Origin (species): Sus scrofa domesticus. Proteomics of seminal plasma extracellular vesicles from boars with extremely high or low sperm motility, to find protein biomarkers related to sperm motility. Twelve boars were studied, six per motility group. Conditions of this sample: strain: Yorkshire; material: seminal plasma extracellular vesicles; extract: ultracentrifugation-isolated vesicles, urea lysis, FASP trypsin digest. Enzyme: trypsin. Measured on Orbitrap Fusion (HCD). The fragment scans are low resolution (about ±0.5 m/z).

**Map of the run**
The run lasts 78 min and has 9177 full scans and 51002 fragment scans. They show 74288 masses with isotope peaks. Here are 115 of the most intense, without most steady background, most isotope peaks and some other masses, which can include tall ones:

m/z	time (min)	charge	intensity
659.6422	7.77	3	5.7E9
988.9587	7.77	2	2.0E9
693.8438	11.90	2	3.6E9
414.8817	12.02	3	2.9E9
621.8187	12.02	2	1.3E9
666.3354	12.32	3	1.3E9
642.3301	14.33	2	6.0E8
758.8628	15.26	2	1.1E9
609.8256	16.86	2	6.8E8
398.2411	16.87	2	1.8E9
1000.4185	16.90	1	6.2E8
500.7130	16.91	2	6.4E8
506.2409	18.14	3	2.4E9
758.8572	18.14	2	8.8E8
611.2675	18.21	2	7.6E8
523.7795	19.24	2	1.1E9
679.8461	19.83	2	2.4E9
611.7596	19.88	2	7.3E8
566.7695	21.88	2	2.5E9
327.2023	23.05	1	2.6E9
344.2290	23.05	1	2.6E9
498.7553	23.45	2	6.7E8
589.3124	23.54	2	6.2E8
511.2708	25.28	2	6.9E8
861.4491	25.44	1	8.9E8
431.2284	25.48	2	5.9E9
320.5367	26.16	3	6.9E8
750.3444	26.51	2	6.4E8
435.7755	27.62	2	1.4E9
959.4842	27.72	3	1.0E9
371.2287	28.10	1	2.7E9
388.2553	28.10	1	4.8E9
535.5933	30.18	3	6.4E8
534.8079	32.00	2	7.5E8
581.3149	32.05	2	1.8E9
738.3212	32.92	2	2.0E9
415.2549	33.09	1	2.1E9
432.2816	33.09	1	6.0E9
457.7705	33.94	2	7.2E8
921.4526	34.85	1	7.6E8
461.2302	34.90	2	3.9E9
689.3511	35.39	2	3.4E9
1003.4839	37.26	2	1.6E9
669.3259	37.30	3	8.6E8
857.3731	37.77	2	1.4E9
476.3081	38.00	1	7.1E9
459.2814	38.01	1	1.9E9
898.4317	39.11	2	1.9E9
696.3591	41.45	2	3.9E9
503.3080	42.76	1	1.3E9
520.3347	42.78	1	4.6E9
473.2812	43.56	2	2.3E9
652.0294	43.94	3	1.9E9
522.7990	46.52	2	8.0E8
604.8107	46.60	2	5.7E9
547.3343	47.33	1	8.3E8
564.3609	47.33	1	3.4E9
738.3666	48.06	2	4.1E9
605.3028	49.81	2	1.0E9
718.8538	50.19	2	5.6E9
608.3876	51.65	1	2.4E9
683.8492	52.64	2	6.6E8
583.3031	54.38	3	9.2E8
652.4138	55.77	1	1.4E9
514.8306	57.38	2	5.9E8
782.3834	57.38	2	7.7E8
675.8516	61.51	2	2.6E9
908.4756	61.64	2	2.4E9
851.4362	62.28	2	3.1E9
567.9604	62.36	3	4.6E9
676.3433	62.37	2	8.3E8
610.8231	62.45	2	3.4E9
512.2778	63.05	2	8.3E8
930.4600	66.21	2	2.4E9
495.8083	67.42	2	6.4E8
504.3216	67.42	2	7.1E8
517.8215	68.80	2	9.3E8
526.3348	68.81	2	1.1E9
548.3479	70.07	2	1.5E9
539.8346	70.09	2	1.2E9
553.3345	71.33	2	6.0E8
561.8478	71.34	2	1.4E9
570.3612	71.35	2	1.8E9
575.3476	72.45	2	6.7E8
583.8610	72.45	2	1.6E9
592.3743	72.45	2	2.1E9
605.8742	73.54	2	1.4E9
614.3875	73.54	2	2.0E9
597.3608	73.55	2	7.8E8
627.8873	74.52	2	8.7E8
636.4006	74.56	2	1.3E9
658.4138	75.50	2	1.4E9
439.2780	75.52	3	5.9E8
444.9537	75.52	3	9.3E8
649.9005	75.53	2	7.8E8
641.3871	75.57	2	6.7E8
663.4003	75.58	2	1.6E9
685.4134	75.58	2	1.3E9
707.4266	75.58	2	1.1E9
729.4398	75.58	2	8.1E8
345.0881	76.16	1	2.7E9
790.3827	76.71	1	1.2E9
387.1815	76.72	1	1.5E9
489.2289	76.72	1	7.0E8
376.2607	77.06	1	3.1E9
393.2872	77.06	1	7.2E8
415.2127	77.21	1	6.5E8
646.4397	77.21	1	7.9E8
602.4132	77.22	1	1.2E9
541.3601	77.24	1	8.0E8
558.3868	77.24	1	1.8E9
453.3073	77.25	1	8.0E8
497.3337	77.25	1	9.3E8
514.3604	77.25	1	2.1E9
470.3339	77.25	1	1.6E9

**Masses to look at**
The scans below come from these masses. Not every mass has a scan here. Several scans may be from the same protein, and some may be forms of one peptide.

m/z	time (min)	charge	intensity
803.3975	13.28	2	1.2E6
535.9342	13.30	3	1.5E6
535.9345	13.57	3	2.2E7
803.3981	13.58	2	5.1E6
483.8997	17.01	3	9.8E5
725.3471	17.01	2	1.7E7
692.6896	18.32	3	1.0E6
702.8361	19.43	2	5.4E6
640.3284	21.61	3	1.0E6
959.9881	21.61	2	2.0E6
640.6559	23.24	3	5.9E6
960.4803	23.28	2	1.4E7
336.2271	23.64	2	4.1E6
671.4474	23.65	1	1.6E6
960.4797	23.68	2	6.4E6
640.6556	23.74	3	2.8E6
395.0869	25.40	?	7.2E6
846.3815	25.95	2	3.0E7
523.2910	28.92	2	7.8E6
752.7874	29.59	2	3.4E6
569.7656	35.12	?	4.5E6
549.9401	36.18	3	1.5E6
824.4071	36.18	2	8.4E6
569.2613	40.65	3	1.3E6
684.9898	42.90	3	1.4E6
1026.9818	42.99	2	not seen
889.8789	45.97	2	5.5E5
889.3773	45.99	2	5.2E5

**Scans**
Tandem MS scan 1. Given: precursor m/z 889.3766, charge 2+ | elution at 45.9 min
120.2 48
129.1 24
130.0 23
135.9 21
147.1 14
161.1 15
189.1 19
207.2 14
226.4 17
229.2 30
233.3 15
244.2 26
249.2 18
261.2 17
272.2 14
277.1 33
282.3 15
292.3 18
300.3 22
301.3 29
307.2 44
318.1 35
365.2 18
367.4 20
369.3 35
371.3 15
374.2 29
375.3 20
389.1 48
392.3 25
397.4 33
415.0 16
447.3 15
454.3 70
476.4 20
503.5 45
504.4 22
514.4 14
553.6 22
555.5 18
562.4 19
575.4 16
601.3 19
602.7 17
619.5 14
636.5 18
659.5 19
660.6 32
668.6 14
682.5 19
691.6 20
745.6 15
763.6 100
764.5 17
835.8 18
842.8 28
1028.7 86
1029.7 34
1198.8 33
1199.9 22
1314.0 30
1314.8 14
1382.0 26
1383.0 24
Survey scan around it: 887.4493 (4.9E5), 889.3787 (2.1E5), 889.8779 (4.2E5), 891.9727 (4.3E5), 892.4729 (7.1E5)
Possible identities:
1. TSFEDGIGEC[Carbamidomethyl]EVFC[Carbamidomethyl]K: very high
Explained peaks: 1028.7 y8 | 454.3 y3 | 120.2 Imm-F | 307.2 y2 | 1029.7 y8 M+1 | 1198.8 y10 | 1314.0 y11 | 842.8 y6 | 1199.9 y10 M+1 | 553.6 y4 | 189.1 b2 | 682.5 y5 | 562.4 b5-H2O | 447.3 b4-H2O | 147.1 y1 | 619.5 b6-H2O | 1314.8 y11 M+1

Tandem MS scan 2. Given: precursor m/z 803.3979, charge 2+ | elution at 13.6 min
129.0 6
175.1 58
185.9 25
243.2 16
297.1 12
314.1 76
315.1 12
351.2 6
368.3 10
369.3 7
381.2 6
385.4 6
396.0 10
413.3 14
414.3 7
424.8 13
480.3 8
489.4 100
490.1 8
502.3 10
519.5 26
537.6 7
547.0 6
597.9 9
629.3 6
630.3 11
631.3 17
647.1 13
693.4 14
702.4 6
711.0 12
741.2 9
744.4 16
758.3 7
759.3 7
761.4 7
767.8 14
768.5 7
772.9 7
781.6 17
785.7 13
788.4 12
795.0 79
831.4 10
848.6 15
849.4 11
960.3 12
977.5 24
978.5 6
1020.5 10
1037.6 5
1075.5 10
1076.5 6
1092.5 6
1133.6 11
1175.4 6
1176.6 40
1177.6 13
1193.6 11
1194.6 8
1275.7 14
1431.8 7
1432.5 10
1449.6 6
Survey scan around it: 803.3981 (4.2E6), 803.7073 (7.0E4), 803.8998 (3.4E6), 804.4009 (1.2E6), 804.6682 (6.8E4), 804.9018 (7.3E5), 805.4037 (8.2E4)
Possible identities:
1. ANQVTDESLESTRR: very high
Explained peaks: 489.4 y8²⁺ | 314.1 b3 | 175.1 y1 | 1176.6 y10-NH3 | 519.5 y4 | 185.9 b2 | 977.5 y8 | 631.3 y5-NH3 | 744.4 y6-NH3 | 848.6 y7 | 1275.7 b12 | 413.3 b4 | 767.8 y13²⁺ | 647.1 y11²⁺ | 1177.6 y10-NH3 M+1 | 424.8 y7²⁺ | 711.0 y12²⁺ | 297.1 b3-NH3 | 630.3 y5-H2O | 1193.6 y10 | 502.3 y4-NH3 | 396.0 b4-NH3 | 1075.5 y9-NH3 | 741.2 b7-NH3 | 1194.6 y10 M+1 | 1431.8 b13 | 758.3 b7 | 761.4 y6 | 1092.5 y9 | 547.0 y9²⁺ | 385.4 a4 | 978.5 y8 M+1 | 1175.4 y10-H2O | 1076.5 y9-NH3 M+1 | 629.3 b6

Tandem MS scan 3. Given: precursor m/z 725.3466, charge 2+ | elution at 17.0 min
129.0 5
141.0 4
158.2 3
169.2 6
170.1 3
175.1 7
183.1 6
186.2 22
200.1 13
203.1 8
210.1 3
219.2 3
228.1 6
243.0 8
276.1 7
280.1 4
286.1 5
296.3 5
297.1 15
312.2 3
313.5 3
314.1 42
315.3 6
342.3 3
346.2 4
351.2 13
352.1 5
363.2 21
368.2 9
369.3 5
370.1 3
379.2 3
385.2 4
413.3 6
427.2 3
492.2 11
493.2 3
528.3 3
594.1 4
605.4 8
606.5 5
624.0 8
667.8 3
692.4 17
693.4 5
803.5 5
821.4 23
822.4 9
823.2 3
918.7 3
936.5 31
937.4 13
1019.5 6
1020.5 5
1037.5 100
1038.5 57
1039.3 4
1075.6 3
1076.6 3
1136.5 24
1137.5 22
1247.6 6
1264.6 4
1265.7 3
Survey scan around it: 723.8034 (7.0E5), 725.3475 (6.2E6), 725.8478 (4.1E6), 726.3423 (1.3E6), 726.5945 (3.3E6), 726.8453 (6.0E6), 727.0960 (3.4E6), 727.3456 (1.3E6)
Compared with scan 2, this peptide measures about 156.10 Da lighter. The peaks in common include that scan's b2, b3, b4 and y1. Moved by the same mass: scan 2's y4 to 363.2 (y3 here), y6 to 605.4 (y5 here), y7 to 692.4 (y6 here), y8 to 821.4 (y7 here), y9 to 936.5 (y8 here).
Possible identities:
1. ANQVTDESLESTR: very high
Explained peaks: 1037.5 y9 | 1038.5 y9 M+1 | 314.1 b3 | 936.5 y8 | 1136.5 y10 | 821.4 y7 | 186.2 b2 | 1137.5 y10 M+1 | 363.2 y3 | 692.4 y6 | 297.1 b3-NH3 | 937.4 y8 M+1 | 492.2 y4 | 822.4 y7 M+1 | 605.4 y5 | 175.1 y1 | 276.1 y2 | 1019.5 y9-H2O | 413.3 b4 | 169.2 b2-NH3 | 803.5 y7-H2O | 693.4 y6 M+1 | 296.3 b3-H2O | 286.1 a3 | 385.2 a4 | 1264.6 y11 | 346.2 y3-NH3 | 493.2 y4 M+1 | 1265.7 y11 M+1

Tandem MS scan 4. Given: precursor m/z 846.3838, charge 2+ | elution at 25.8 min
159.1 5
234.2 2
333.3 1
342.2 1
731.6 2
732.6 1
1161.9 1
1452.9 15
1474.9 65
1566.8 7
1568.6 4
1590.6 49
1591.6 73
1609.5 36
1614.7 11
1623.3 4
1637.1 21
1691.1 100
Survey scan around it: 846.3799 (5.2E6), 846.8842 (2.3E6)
Possible identities:
1. ATWGDGGDNSPSN[Deamidated]VVSK: moderate
2. ATWGDGGDN[Deamidated]SPSNVVSK: very low
Too few site-determining ions to place the modification firmly.
Explained peaks under the best match: 159.1 Imm-W | 731.6 y7 | 234.2 y2 | 333.3 y3

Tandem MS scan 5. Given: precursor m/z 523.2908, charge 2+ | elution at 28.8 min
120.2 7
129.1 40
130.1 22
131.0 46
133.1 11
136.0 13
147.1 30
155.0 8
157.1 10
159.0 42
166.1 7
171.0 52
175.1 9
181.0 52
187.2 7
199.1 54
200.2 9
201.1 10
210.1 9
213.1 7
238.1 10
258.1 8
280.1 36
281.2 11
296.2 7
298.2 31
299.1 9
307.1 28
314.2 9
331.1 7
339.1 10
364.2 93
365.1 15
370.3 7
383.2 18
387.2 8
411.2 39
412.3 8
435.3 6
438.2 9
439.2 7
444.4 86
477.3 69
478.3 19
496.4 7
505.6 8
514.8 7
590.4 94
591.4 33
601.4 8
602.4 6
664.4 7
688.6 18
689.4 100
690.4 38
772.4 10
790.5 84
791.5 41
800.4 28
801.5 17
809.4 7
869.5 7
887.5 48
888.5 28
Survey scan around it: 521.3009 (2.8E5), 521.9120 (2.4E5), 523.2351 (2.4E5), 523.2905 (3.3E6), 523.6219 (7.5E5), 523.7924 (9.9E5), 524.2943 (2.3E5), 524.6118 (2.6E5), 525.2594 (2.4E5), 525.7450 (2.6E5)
Possible identities:
1. GTPTVLIGC[Carbamidomethyl]K: very high
Explained peaks: 689.4 y6 | 590.4 y5 | 364.2 y3 | 444.4 y8²⁺ | 790.5 y7 | 477.3 y4 | 887.5 y8 | 131.0 a2 | 159.0 b2 | 791.5 y7 M+1 | 129.1 y1-H2O | 690.4 y6 M+1 | 591.4 y5 M+1 | 147.1 y1 | 888.5 y8 M+1 | 307.1 y2 | 478.3 y4 M+1 | 365.1 y3 M+1 | 238.1 b3-H2O | 772.4 y7-H2O | 339.1 b4-H2O | 438.2 b5-H2O | 869.5 y8-H2O | 664.4 b7-H2O | 435.3 y8-H2O²⁺

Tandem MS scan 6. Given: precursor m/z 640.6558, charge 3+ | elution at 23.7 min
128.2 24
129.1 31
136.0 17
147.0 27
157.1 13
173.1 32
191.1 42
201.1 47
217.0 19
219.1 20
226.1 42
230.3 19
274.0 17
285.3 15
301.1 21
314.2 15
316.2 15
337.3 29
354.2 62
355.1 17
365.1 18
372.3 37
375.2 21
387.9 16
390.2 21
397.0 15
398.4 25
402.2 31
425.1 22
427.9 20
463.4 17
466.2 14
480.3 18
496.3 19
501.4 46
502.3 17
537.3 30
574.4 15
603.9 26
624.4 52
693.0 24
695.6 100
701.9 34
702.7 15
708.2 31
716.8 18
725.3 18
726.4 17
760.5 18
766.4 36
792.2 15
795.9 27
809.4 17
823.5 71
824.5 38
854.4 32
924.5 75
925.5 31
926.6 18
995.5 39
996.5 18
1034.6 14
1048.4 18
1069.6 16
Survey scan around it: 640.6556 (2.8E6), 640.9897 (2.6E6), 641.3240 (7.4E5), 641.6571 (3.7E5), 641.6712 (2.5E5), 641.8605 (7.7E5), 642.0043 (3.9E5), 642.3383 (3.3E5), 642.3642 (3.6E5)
Possible identities:
1. VTN[Deamidated]GQPQQAATGAASGGYIK: high
2. VTNGQ[Deamidated]PQQAATGAASGGYIK: very low
Too few site-determining ions to place the modification firmly.
Explained peaks under the best match: 924.5 y10 | 823.5 y9 | 624.4 y6 | 201.1 b2 | 501.4 b5 | 995.5 y11 | 824.5 y9 M+1 | 766.4 y8 | 173.1 a2 | 854.4 b8 | 129.1 y1-H2O | 537.3 y5 | 147.0 y1 | 480.3 y4 | 502.3 b5 M+1 | 136.0 Imm-Y | 316.2 b3

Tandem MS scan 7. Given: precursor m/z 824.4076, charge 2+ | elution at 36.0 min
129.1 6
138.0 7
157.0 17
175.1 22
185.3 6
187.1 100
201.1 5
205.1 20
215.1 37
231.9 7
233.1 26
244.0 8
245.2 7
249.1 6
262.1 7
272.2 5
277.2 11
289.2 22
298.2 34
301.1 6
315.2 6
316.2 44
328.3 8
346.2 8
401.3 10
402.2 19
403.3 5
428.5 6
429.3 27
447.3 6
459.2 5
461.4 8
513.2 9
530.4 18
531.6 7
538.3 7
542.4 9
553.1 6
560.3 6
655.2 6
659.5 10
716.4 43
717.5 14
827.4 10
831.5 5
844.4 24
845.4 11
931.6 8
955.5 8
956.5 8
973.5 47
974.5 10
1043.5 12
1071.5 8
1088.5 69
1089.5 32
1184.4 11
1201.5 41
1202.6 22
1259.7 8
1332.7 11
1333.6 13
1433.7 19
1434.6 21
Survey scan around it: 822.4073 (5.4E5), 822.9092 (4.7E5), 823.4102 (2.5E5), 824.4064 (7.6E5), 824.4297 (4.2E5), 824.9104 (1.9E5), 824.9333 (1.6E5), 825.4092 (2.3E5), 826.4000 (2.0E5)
Possible identities:
1. TITMLDEQGEQLNR: very high
Explained peaks: 187.1 a2 | 1088.5 y9 | 973.5 y8 | 316.2 b3 | 716.4 y6 | 1201.5 y10 | 215.1 b2 | 298.2 b3-H2O | 1089.5 y9 M+1 | 429.3 b4-H2O | 844.4 y7 | 175.1 y1 | 1202.6 y10 M+1 | 289.2 y2 | 402.2 y3 | 1433.7 y12 | 530.4 y4 | 845.4 y7 M+1 | 1332.7 y11 | 659.5 y5 | 827.4 y7-NH3 | 974.5 y8 M+1 | 542.4 b5-H2O | 513.2 y4-NH3 | 956.5 y8-NH3 | 955.5 y8-H2O | 1071.5 y9-NH3 | 531.6 y4 M+1 | 447.3 b4 | 560.3 b5 | 403.3 y3 M+1 | 272.2 y2-NH3

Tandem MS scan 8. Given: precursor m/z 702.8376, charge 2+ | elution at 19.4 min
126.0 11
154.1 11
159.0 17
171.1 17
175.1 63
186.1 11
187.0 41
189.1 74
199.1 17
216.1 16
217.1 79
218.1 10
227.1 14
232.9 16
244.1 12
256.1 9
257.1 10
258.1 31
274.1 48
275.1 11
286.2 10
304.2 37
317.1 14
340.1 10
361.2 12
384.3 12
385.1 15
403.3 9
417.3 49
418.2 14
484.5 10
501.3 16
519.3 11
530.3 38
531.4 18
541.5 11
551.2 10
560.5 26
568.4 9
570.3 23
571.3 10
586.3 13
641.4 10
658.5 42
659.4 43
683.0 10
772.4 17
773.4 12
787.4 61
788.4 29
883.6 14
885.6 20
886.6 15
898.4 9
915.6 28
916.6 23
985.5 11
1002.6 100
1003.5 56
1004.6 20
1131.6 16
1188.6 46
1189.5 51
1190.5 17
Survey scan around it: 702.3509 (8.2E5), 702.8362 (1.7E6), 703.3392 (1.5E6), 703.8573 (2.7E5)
Possible identities:
1. SEGESQEQILER: very high
Explained peaks: 1002.6 y8 | 217.1 b2 | 189.1 a2 | 175.1 y1 | 787.4 y6 | 1003.5 y8 M+1 | 417.3 y3 | 274.1 b3 | 1188.6 y10 | 659.4 y11²⁺ | 658.5 y5 | 530.3 y4 | 304.2 y2 | 788.4 y6 M+1 | 915.6 y7 | 531.4 y4 M+1 | 199.1 b2-H2O | 1131.6 y9 | 385.1 b4-H2O | 418.2 y3 M+1 | 985.5 y8-NH3 | 286.2 y2-H2O | 256.1 b3-H2O | 403.3 b4 | 898.4 y7-NH3

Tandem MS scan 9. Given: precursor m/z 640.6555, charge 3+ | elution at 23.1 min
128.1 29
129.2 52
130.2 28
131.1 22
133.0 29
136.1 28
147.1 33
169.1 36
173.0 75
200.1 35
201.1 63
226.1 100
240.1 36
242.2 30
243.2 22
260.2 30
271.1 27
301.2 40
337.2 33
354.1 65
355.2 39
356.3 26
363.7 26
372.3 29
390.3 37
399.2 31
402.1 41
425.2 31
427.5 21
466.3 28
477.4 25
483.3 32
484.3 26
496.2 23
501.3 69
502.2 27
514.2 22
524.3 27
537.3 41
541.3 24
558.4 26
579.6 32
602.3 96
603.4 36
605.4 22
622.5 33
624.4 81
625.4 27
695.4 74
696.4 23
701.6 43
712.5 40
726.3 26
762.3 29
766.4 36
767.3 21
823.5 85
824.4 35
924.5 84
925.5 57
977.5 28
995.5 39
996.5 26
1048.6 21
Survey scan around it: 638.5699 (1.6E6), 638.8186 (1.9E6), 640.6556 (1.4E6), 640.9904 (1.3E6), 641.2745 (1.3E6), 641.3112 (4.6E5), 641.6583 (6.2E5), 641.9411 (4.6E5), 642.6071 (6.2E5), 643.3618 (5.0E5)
The same precursor as scan 6. Recurring here: that scan's b5, y1, y5, y6, y8, y9, y10 and y11.
Possible identities:
1. VTN[Deamidated]GQPQQAATGAASGGYIK: moderate
2. VTNGQ[Deamidated]PQQAATGAASGGYIK: very low
Too few site-determining ions to place the modification firmly.
Explained peaks under the best match: 823.5 y9 | 924.5 y10 | 624.4 y6 | 695.4 y7 | 501.3 b5 | 201.1 b2 | 129.2 y1-H2O | 537.3 y5 | 995.5 y11 | 766.4 y8 | 824.4 y9 M+1 | 147.1 y1 | 242.2 y2-H2O | 260.2 y2 | 977.5 y11-H2O | 136.1 Imm-Y | 502.2 b5 M+1 | 625.4 y6 M+1 | 726.3 b7 | 363.7 b7²⁺ | 696.4 y7 M+1 | 1048.6 y12-H2O | 767.3 y8 M+1

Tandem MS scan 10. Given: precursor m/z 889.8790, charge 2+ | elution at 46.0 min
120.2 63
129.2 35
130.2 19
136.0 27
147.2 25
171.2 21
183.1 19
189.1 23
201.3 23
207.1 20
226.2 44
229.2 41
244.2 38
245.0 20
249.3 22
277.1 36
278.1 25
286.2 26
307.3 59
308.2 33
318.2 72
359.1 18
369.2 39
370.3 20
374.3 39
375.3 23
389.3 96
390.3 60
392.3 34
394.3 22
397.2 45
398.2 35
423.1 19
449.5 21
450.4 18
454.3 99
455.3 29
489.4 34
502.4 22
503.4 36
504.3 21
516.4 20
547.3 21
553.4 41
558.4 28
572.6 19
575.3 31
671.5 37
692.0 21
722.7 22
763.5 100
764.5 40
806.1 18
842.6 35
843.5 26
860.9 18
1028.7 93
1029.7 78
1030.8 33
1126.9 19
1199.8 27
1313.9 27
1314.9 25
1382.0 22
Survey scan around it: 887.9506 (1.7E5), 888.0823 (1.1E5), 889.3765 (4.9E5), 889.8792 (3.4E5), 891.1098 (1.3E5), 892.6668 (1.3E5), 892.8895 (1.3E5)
Possible identities:
1. TSFEDGIGEC[Carbamidomethyl]EVFC[Carbamidomethyl]K picked at isotope +1: very high
Explained peaks: 454.3 y3 | 1028.7 y8 | 1029.7 y8 M+1 | 318.2 b3-H2O | 120.2 Imm-F | 307.3 y2 | 553.4 y4 | 842.6 y6 | 129.2 y1-H2O | 455.3 y3 M+1 | 1313.9 y11 | 147.2 y1 | 1314.9 y11 M+1 | 189.1 b2 | 171.2 b2-H2O

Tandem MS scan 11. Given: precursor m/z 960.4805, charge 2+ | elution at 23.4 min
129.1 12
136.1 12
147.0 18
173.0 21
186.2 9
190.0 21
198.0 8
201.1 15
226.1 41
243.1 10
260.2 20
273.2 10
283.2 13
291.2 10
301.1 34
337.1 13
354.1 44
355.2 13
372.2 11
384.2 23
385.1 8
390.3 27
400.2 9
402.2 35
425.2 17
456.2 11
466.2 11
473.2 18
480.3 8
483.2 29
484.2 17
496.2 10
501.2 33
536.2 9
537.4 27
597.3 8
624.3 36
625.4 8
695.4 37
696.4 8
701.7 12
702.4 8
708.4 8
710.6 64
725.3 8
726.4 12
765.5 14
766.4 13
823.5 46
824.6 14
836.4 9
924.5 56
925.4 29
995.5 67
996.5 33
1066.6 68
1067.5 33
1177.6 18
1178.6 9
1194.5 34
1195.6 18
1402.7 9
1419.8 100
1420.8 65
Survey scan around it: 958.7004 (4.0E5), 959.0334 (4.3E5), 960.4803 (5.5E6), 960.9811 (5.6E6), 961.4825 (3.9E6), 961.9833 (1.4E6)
The same neutral mass as scan 6, at another charge and at about the same time. The peaks in common include scan 6's y1, y4, y5, y6, y8, y9, y10 and y11.
Possible identities:
1. VTN[Deamidated]GQPQQAATGAASGGYIK: moderate
2. VTNGQ[Deamidated]PQQAATGAASGGYIK: very low
Too few site-determining ions to place the modification firmly.
Explained peaks under the best match: 1419.8 y15 | 1066.6 y12 | 995.5 y11 | 1420.8 y15 M+1 | 710.6 y15²⁺ | 924.5 y10 | 823.5 y9 | 695.4 y7 | 624.3 y6 | 1194.5 y13 | 501.2 b5 | 1067.5 y12 M+1 | 483.2 b5-H2O | 925.4 b9 | 537.4 y5 | 173.0 a2 | 260.2 y2 | 147.0 y1 | 1177.6 y13-NH3 | 473.2 a5 | 1195.6 y13 M+1 | 201.1 b2 | 824.6 y9 M+1 | 766.4 y8 | 129.1 y1-H2O | 136.1 Imm-Y | 726.4 b7 | 243.1 y2-NH3 | 1178.6 y13-NH3 M+1 | 836.4 b8-H2O | 1402.7 y15-NH3 | 696.4 y7 M+1 | 708.4 b7-H2O | 480.3 y4 | 625.4 y6 M+1

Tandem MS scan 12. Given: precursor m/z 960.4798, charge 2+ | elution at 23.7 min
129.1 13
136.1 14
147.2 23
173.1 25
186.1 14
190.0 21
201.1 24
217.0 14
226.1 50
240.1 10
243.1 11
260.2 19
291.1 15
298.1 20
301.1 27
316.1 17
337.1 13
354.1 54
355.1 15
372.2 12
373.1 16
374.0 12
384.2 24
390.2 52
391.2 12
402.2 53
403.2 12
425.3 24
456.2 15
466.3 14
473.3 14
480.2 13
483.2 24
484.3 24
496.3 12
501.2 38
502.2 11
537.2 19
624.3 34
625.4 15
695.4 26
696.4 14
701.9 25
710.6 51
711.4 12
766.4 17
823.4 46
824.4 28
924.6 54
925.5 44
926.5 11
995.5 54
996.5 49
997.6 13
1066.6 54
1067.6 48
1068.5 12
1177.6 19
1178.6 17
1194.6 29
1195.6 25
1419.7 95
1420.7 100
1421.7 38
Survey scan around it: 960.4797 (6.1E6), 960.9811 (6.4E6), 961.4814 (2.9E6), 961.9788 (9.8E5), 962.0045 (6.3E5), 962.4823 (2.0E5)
The same neutral mass as scan 6, in a different charge state and at about the same time. Recurring here: scan 6's y1, y4, y5, y6, y8, y9, y10 and y11.
Possible identities:
1. VTN[Deamidated]GQPQQAATGAASGGYIK: high
Explained peaks: 1420.7 y15 M+1 | 1419.7 y15 | 924.6 y10 | 995.5 y11 | 1066.6 y12 | 710.6 y15²⁺ | 823.4 y9 | 501.2 b5 | 624.3 y6 | 1194.6 y13 | 824.4 y9 M+1 | 695.4 y7 | 1195.6 y13 M+1 | 173.1 a2 | 201.1 b2 | 483.2 b5-H2O | 147.2 y1 | 298.1 b3-H2O | 1177.6 y13-NH3 | 537.2 y5 | 260.2 y2 | 766.4 y8 | 316.1 b3 | 1178.6 y13-NH3 M+1 | 373.1 b4 | 625.4 y6 M+1 | 696.4 y7 M+1 | 473.3 a5 | 136.1 Imm-Y | 480.2 y4 | 129.1 y1-H2O | 243.1 y2-NH3 | 502.2 b5 M+1

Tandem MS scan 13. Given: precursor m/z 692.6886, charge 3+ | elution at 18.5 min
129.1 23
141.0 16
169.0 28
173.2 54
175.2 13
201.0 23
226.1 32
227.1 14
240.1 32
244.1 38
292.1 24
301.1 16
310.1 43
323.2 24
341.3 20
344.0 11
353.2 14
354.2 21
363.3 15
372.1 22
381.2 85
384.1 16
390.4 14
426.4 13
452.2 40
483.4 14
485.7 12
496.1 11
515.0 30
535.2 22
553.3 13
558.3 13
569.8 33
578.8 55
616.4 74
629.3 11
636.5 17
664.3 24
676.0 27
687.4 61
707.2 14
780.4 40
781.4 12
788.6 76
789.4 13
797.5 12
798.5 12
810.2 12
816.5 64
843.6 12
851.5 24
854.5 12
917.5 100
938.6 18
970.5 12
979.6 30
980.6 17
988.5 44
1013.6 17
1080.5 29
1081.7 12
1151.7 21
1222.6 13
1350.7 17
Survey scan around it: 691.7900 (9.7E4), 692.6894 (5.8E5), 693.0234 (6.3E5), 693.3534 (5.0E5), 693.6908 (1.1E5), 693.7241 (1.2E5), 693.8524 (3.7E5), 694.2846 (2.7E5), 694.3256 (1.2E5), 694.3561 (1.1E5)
Against scan 6, the neutral mass is about 156.10 Da heavier. The peaks in common include scan 6's b2 and b8. Shifted by that mass: that scan's y4 to 636.5 (y5 here), y6 to 780.4 (y7 here), y9 to 979.6 (y10 here), y10 to 1080.5 (y11 here), y11 to 1151.7 (y12 here).
Possible identities:
1. VTN[Deamidated]GQPQQAATGAASGGYIKR: moderate
2. VTNGQ[Deamidated]PQQAATGAASGGYIKR: very low
3. VTNGQPQ[Deamidated]QAATGAASGGYIKR: very low
Too few site-determining ions to place the modification firmly.
Explained peaks under the best match: 788.6 y16²⁺ | 173.2 a2 | 780.4 y7 | 979.6 y10 | 1080.5 y11 | 676.0 y14²⁺ | 851.5 y8 | 201.0 b2 | 1151.7 y12 | 938.6 y19²⁺ | 636.5 y5 | 980.6 y10 M+1 | 1350.7 y14 | 175.2 y1 | 1222.6 y13 | 426.4 y8²⁺ | 854.5 b8 | 781.4 y7 M+1 | 843.6 y17-H2O²⁺ | 1081.7 y11 M+1

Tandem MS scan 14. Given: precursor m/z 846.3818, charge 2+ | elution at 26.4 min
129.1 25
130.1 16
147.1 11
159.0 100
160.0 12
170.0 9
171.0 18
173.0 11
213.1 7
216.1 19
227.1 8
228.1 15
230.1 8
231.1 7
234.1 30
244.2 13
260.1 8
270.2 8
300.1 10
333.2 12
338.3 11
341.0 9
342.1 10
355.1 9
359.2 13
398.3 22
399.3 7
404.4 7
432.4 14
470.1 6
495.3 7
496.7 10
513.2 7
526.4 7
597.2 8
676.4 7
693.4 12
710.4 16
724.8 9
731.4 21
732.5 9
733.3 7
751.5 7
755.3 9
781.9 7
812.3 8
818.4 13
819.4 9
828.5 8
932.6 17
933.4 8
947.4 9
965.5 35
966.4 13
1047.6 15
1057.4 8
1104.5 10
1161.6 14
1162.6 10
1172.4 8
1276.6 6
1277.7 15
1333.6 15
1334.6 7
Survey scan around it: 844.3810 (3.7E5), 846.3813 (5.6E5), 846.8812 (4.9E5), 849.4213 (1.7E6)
Possible identities:
1. ATWGDGGDNSPSN[Deamidated]VVSK: high
Explained peaks: 159.0 Imm-W | 234.1 y2 | 129.1 y1-H2O | 398.3 b4-H2O | 731.4 y7 | 932.6 y9 | 1333.6 y14 | 1047.6 y10 | 432.4 y4 | 1161.6 y12 | 818.4 y8 | 359.2 b3 | 333.2 y3 | 173.0 b2 | 147.1 y1 | 1104.5 y11 | 1162.6 y12 M+1 | 819.4 y8 M+1 | 732.5 y7 M+1 | 513.2 b5-H2O | 1334.6 y14 M+1 | 751.5 y15-H2O²⁺ | 399.3 b4-H2O M+1 | 1276.6 y13

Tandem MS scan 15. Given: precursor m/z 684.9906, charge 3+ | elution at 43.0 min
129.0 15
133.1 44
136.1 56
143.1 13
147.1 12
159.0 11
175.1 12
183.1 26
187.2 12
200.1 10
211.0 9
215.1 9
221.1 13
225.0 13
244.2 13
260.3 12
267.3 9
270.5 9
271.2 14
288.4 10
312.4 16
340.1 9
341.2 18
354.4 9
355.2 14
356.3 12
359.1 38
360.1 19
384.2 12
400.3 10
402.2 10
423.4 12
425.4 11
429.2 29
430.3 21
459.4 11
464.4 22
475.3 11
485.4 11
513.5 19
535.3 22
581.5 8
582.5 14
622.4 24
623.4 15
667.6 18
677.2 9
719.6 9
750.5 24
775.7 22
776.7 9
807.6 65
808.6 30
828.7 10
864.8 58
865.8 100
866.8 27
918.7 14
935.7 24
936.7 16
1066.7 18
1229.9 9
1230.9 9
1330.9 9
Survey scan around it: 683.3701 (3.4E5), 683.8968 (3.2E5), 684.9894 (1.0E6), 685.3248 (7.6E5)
Possible identities:
1. AAQLEPITYMQGQSAC[Carbamidomethyl]ER: very high
Explained peaks: 807.6 y7 | 136.1 Imm-Y | 808.6 y7 M+1 | 750.5 y6 | 622.4 y5 | 935.7 y8 | 464.4 y3 | 535.3 y4 | 513.5 b5 | 1066.7 y9 | 936.7 y8 M+1 | 582.5 a6 | 271.2 b3 | 485.4 a5 or b9-H2O²⁺ | 1330.9 y11

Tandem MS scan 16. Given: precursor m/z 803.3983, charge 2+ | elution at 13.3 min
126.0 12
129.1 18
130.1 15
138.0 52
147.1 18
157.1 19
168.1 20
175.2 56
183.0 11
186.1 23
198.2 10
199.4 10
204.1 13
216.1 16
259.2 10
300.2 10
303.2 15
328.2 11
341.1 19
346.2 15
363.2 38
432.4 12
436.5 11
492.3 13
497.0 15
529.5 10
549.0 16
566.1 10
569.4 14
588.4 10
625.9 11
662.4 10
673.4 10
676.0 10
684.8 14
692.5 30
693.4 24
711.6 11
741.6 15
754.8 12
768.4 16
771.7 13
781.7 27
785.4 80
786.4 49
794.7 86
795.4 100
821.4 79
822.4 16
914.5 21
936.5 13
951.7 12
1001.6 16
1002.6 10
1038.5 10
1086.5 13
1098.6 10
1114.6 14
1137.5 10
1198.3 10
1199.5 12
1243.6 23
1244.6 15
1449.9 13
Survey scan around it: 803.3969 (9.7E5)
Relative to scan 3, the neutral mass is about 156.10 Da heavier. Shared peaks include scan 3's y1, y3, y4, y6, y7 and y8. Shifted by that mass: scan 3's b4 to 569.4 (b5 here).
Possible identities:
1. RANQVTDESLESTR: very high
Explained peaks: 794.7 parent-H2O²⁺ | 785.4 b7 | 821.4 y7 | 175.2 y1 | 786.4 b7 M+1 | 363.2 y3 | 692.5 y6 | 1243.6 b11 | 914.5 b8 | 157.1 y1-H2O | 129.1 a1 | 1001.6 b9 | 822.4 y7 M+1 | 768.4 b7-NH3 | 1244.6 b11 M+1 | 346.2 y3-NH3 | 569.4 b5 | 1114.6 b10 | 936.5 y8 | 492.3 y4 | 259.2 y2-NH3 | 1002.6 b9 M+1 | 588.4 y5-NH3

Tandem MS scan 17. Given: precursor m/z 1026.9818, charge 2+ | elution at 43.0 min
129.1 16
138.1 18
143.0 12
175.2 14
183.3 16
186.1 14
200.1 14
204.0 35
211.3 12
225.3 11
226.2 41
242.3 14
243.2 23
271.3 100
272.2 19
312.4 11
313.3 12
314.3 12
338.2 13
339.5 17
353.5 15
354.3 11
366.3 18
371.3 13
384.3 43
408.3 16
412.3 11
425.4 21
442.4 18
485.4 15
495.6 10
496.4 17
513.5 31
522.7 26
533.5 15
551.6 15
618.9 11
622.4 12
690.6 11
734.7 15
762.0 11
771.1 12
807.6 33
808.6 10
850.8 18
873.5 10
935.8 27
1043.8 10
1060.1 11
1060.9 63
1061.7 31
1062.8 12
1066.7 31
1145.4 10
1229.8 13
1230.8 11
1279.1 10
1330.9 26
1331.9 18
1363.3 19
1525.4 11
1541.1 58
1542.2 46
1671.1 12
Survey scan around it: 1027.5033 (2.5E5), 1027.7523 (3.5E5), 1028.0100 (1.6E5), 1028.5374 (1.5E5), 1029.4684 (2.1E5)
The same neutral mass as scan 15, at another charge and at about the same time. The peaks in common include scan 15's b3, b5, y5, y7, y8, y9 and y11.
Possible identities:
1. AAQLEPITYMQGQSAC[Carbamidomethyl]ER: very high
Explained peaks: 271.3 b3 | 1541.1 y13 | 1542.2 y13 M+1 | 384.3 b4 | 807.6 y7 | 1066.7 y9 | 513.5 b5 | 935.8 y8 | 1330.9 y11 | 243.2 a3 | 1331.9 y11 M+1 | 366.3 b4-H2O | 496.4 b5-NH3 | 485.4 a5 | 175.2 y1 | 1229.8 y10 | 622.4 y5 | 771.1 y13²⁺ | 1230.8 y10 M+1 | 495.6 b5-H2O | 808.6 y7 M+1

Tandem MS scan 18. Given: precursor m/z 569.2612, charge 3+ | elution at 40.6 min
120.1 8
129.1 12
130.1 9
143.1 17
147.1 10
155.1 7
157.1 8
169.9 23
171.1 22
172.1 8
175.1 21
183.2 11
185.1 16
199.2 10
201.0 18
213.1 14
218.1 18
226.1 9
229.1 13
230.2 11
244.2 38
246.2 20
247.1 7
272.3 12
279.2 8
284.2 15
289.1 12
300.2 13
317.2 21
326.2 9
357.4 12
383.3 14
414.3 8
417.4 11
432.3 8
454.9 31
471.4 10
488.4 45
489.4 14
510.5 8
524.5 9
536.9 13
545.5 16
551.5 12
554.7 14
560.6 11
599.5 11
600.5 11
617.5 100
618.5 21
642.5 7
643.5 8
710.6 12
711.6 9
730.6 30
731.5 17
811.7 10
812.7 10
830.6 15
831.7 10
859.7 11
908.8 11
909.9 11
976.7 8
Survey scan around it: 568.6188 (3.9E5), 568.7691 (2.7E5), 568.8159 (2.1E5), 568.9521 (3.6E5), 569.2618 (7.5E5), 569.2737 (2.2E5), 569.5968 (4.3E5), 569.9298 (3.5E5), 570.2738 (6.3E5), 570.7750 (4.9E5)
Possible identities:
1. NMALDMGNEIEAQNR: very high
Explained peaks: 617.5 y5 | 488.4 y4 | 730.6 y6 | 618.5 y5 M+1 | 317.2 b3 | 175.1 y1 | 246.2 b2 | 218.1 a2 | 731.5 y6 M+1 | 545.5 b5 or b10²⁺ | 489.4 y4 M+1 | 229.1 b2-NH3 | 300.2 b3-NH3 | 272.3 y2-NH3 | 289.1 y2 or a3 | 417.4 y3 | 859.7 y7 | 599.5 y5-H2O

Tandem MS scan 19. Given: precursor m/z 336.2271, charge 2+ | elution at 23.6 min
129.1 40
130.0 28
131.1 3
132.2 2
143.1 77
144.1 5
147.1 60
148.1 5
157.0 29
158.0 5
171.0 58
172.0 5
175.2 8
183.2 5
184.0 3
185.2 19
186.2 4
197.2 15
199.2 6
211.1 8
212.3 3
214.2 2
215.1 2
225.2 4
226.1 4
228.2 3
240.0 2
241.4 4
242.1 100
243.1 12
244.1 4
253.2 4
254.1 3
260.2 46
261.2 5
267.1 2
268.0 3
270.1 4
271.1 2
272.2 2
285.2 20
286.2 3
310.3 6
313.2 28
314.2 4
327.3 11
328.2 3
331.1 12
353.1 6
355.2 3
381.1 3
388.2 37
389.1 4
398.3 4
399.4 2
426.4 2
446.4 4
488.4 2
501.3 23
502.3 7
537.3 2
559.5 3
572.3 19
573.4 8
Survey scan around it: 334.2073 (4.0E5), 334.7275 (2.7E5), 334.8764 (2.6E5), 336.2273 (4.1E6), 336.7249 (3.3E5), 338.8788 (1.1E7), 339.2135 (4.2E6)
Possible identities:
1. VALGALK: high
Explained peaks: 242.1 y2-H2O | 143.1 a2 | 147.1 y1 | 171.0 b2 | 260.2 y2 | 129.1 y1-H2O | 388.2 y4 | 313.2 y3-H2O or a4 | 501.3 y5 | 572.3 y6 | 331.1 y3 | 327.3 parent-H2O²⁺ | 573.4 y6 M+1 | 502.3 y5 M+1 | 389.1 y4 M+1

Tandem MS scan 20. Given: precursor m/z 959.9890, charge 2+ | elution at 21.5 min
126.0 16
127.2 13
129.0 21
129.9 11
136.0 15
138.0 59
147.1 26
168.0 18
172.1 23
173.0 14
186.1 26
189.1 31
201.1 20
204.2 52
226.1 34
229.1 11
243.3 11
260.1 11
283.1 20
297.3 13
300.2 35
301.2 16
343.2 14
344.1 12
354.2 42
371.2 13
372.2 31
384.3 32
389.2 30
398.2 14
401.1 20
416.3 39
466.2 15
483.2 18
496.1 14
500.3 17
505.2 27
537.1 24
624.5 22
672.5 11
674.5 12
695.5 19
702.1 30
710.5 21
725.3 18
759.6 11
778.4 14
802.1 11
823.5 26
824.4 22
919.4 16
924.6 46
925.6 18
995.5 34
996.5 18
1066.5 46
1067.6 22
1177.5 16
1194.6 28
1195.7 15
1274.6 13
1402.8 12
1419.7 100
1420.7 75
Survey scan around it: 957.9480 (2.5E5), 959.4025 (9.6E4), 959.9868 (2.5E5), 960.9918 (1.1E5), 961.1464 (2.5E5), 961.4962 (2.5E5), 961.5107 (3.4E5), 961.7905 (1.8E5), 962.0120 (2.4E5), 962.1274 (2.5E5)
Against scan 12, the neutral mass is about 0.98 Da lighter. Shared peaks include scan 12's y6, y7, y9, y11, y12, y13, y15 and y15²⁺.
Possible identities:
1. VTNGQPQQAATGAASGGYIK: very high
Explained peaks: 1419.7 y15 | 1420.7 y15 M+1 | 1066.5 y12 | 924.6 y10 or b9 | 354.2 b4-H2O | 995.5 y11 | 372.2 b4 | 1194.6 y13 | 147.1 y1 | 823.5 y9 | 1067.6 y12 M+1 | 624.5 y6 | 129.0 y1-H2O | 710.5 y15²⁺ | 201.1 b2 | 695.5 y7 | 725.3 b7 | 996.5 y11 M+1 | 483.2 b5-NH3 | 500.3 b5 | 1195.7 y13 M+1 | 136.0 Imm-Y | 260.1 y2

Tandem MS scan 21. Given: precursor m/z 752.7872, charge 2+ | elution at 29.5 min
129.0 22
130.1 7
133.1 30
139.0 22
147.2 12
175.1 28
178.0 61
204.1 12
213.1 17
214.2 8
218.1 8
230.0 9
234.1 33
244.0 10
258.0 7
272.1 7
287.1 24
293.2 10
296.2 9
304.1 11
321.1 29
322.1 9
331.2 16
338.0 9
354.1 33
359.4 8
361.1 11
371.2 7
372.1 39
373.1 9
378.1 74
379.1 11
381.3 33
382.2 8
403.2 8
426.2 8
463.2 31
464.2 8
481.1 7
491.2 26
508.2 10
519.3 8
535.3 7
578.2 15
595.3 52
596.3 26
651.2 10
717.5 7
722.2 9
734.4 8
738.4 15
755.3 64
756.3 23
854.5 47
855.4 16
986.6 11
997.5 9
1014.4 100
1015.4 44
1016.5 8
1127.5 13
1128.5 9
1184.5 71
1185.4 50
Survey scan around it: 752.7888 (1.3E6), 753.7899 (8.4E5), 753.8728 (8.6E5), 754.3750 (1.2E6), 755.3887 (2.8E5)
Possible identities:
1. C[Carbamidomethyl]C[Carbamidomethyl]GLC[Carbamidomethyl]VC[Carbamidomethyl]PC[Carbamidomethyl]YR: very high
Explained peaks: 1014.4 y7 | 378.1 b3 | 1184.5 y9 | 755.3 y5 | 595.3 y4 | 1185.4 y9 M+1 | 854.5 y6 | 1015.4 y7 M+1 | 463.2 a4 | 133.1 a1 | 321.1 b2 | 175.1 y1 | 596.3 y4 M+1 | 491.2 b4 | 756.3 y5 M+1 | 855.4 y6 M+1 | 578.2 y4-NH3 | 1127.5 y8 | 304.1 b2-NH3 | 379.1 b3 M+1 | 361.1 b3-NH3 | 651.2 b5 | 508.2 y7²⁺ | 1128.5 y8 M+1 | 481.1 y3-NH3

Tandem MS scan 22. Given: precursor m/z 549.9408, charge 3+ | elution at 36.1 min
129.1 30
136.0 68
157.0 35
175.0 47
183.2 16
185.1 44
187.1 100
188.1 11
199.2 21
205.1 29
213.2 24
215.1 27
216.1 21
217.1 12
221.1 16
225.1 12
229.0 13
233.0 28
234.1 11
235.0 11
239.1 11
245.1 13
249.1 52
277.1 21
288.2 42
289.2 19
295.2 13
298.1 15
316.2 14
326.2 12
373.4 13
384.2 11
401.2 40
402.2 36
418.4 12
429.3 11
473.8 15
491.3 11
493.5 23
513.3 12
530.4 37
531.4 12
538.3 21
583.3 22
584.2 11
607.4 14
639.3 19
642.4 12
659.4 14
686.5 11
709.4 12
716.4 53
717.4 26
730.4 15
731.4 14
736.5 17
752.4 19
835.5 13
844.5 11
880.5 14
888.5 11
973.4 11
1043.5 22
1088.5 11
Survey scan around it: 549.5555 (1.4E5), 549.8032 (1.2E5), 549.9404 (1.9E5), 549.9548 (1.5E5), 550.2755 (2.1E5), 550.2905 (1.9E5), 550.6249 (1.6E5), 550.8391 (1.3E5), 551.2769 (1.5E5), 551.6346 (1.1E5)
The same neutral mass as scan 7, in a different charge state and at about the same time. The peaks in common include scan 7's b3, y1, y4, y5, y6, y7, y8 and y9.
Possible identities:
1. TITMLDEQGEQLNR: very high
Explained peaks: 187.1 a2 | 716.4 y6 | 175.0 y1 | 288.2 a3 | 530.4 y4 | 157.0 y1-H2O | 215.1 b2 | 298.1 b3-H2O | 659.4 y5 | 316.2 b3 | 531.4 y4 M+1 | 642.4 y5-NH3 | 513.3 y4-NH3 | 384.2 y3-H2O | 429.3 b4-H2O | 844.5 y7 | 1088.5 y9 | 973.4 y8

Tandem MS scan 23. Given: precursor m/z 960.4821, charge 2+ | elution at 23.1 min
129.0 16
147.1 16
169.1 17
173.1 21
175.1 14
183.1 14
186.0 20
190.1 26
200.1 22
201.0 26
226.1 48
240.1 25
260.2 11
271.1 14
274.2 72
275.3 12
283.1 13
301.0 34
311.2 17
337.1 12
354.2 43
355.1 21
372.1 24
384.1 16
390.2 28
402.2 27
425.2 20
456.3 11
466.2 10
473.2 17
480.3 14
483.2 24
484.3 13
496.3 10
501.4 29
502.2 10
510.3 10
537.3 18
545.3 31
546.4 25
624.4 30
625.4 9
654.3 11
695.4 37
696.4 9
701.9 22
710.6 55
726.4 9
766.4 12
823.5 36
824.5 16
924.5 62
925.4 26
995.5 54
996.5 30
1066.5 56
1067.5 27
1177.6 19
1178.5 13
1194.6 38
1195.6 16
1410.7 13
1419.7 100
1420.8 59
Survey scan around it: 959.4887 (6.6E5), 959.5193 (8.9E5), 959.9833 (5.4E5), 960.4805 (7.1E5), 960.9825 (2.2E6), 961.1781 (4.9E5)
The same neutral mass as scan 6, at another charge. Recurring here: scan 6's y1, y4, y5, y6, y8, y9, y10 and y11.
Possible identities:
1. VTN[Deamidated]GQPQQAATGAASGGYIK: low
2. VTNGQ[Deamidated]PQQAATGAASGGYIK: low
Too few site-determining ions to place the modification firmly.
Explained peaks under the best match: 1419.7 y15 | 924.5 y10 | 1420.8 y15 M+1 | 1066.5 y12 | 710.6 y15²⁺ | 995.5 y11 | 1194.6 y13 | 695.4 y7 | 823.5 y9 | 624.4 y6 | 501.4 b5 | 1067.5 y12 M+1 | 925.4 b9 | 201.0 b2 | 483.2 b5-H2O | 173.1 a2 | 1177.6 y13-NH3 | 537.3 y5 | 473.2 a5 | 1195.6 y13 M+1 | 147.1 y1 | 824.5 y9 M+1 | 183.1 b2-H2O | 480.3 y4 | 1178.5 y13-NH3 M+1 | 766.4 y8 | 260.2 y2 | 502.2 b5 M+1 | 625.4 y6 M+1 | 696.4 y7 M+1 | 726.4 b7

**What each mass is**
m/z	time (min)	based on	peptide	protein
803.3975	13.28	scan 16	RANQVTDESLESTR	SNAP23
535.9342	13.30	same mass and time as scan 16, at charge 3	RANQVTDESLESTR	SNAP23
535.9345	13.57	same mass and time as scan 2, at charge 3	ANQVTDESLESTRR	SNAP23
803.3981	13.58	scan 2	ANQVTDESLESTRR	SNAP23
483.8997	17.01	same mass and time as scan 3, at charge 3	ANQVTDESLESTR	SNAP23
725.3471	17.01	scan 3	ANQVTDESLESTR	SNAP23
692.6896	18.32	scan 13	VTN[Deamidated]GQPQQAATGAASGGYIKR (site uncertain)	SNAP23
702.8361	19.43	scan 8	SEGESQEQILER	CSAD
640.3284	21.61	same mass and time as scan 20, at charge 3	VTNGQPQQAATGAASGGYIK	SNAP23
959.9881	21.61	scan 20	VTNGQPQQAATGAASGGYIK	SNAP23
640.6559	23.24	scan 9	VTN[Deamidated]GQPQQAATGAASGGYIK (site uncertain)	SNAP23
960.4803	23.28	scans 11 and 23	VTN[Deamidated]GQPQQAATGAASGGYIK (site uncertain)	SNAP23
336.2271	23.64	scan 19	VALGALK	Ras homolog family member F, filopodia associated (A0A8D1TVH4)
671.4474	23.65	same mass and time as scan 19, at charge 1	VALGALK	Ras homolog family member F, filopodia associated (A0A8D1TVH4)
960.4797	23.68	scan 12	VTN[Deamidated]GQPQQAATGAASGGYIK	SNAP23
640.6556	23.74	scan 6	VTN[Deamidated]GQPQQAATGAASGGYIK (site uncertain)	SNAP23
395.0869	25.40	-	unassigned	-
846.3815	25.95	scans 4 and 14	ATWGDGGDNSPSN[Deamidated]VVSK	SNAP23
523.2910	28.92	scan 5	GTPTVLIGC[Carbamidomethyl]K	Ras homolog family member F, filopodia associated (A0A8D1TVH4)
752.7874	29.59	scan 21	C[Carbamidomethyl]C[Carbamidomethyl]GLC[Carbamidomethyl]VC[Carbamidomethyl]PC[Carbamidomethyl]YR	SNAP23
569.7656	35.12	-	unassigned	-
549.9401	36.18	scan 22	TITMLDEQGEQLNR	SNAP23
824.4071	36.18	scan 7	TITMLDEQGEQLNR	SNAP23
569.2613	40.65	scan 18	NMALDMGNEIEAQNR	SNAP23
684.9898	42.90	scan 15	AAQLEPITYMQGQSAC[Carbamidomethyl]ER	Ras homolog family member F, filopodia associated (A0A8D1TVH4)
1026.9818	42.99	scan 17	AAQLEPITYMQGQSAC[Carbamidomethyl]ER	Ras homolog family member F, filopodia associated (A0A8D1TVH4)
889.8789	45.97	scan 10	TSFEDGIGEC[Carbamidomethyl]EVFC[Carbamidomethyl]K picked at isotope +1	HSPA4L
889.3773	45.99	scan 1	TSFEDGIGEC[Carbamidomethyl]EVFC[Carbamidomethyl]K	HSPA4L

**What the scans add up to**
- Scans 2, 3, 6, 7, 9, 11, 12, 13, 14, 16, 18, 20, 21, 22 and 23: 9 peptides of Synaptosomal-associated protein (SNAP23, A0A287AHK8). These scans cover residues 12-26, 41-54, 79-89, 112-128, 133-153 and 179-193 of its 222 residues. Scan 4 may belong here too.
- Scans 5, 15, 17 and 19: 3 peptides of Ras homolog family member F, filopodia associated (A0A8D1TVH4). These scans cover residues 152-161, 176-193 and 220-226 of its 240 residues.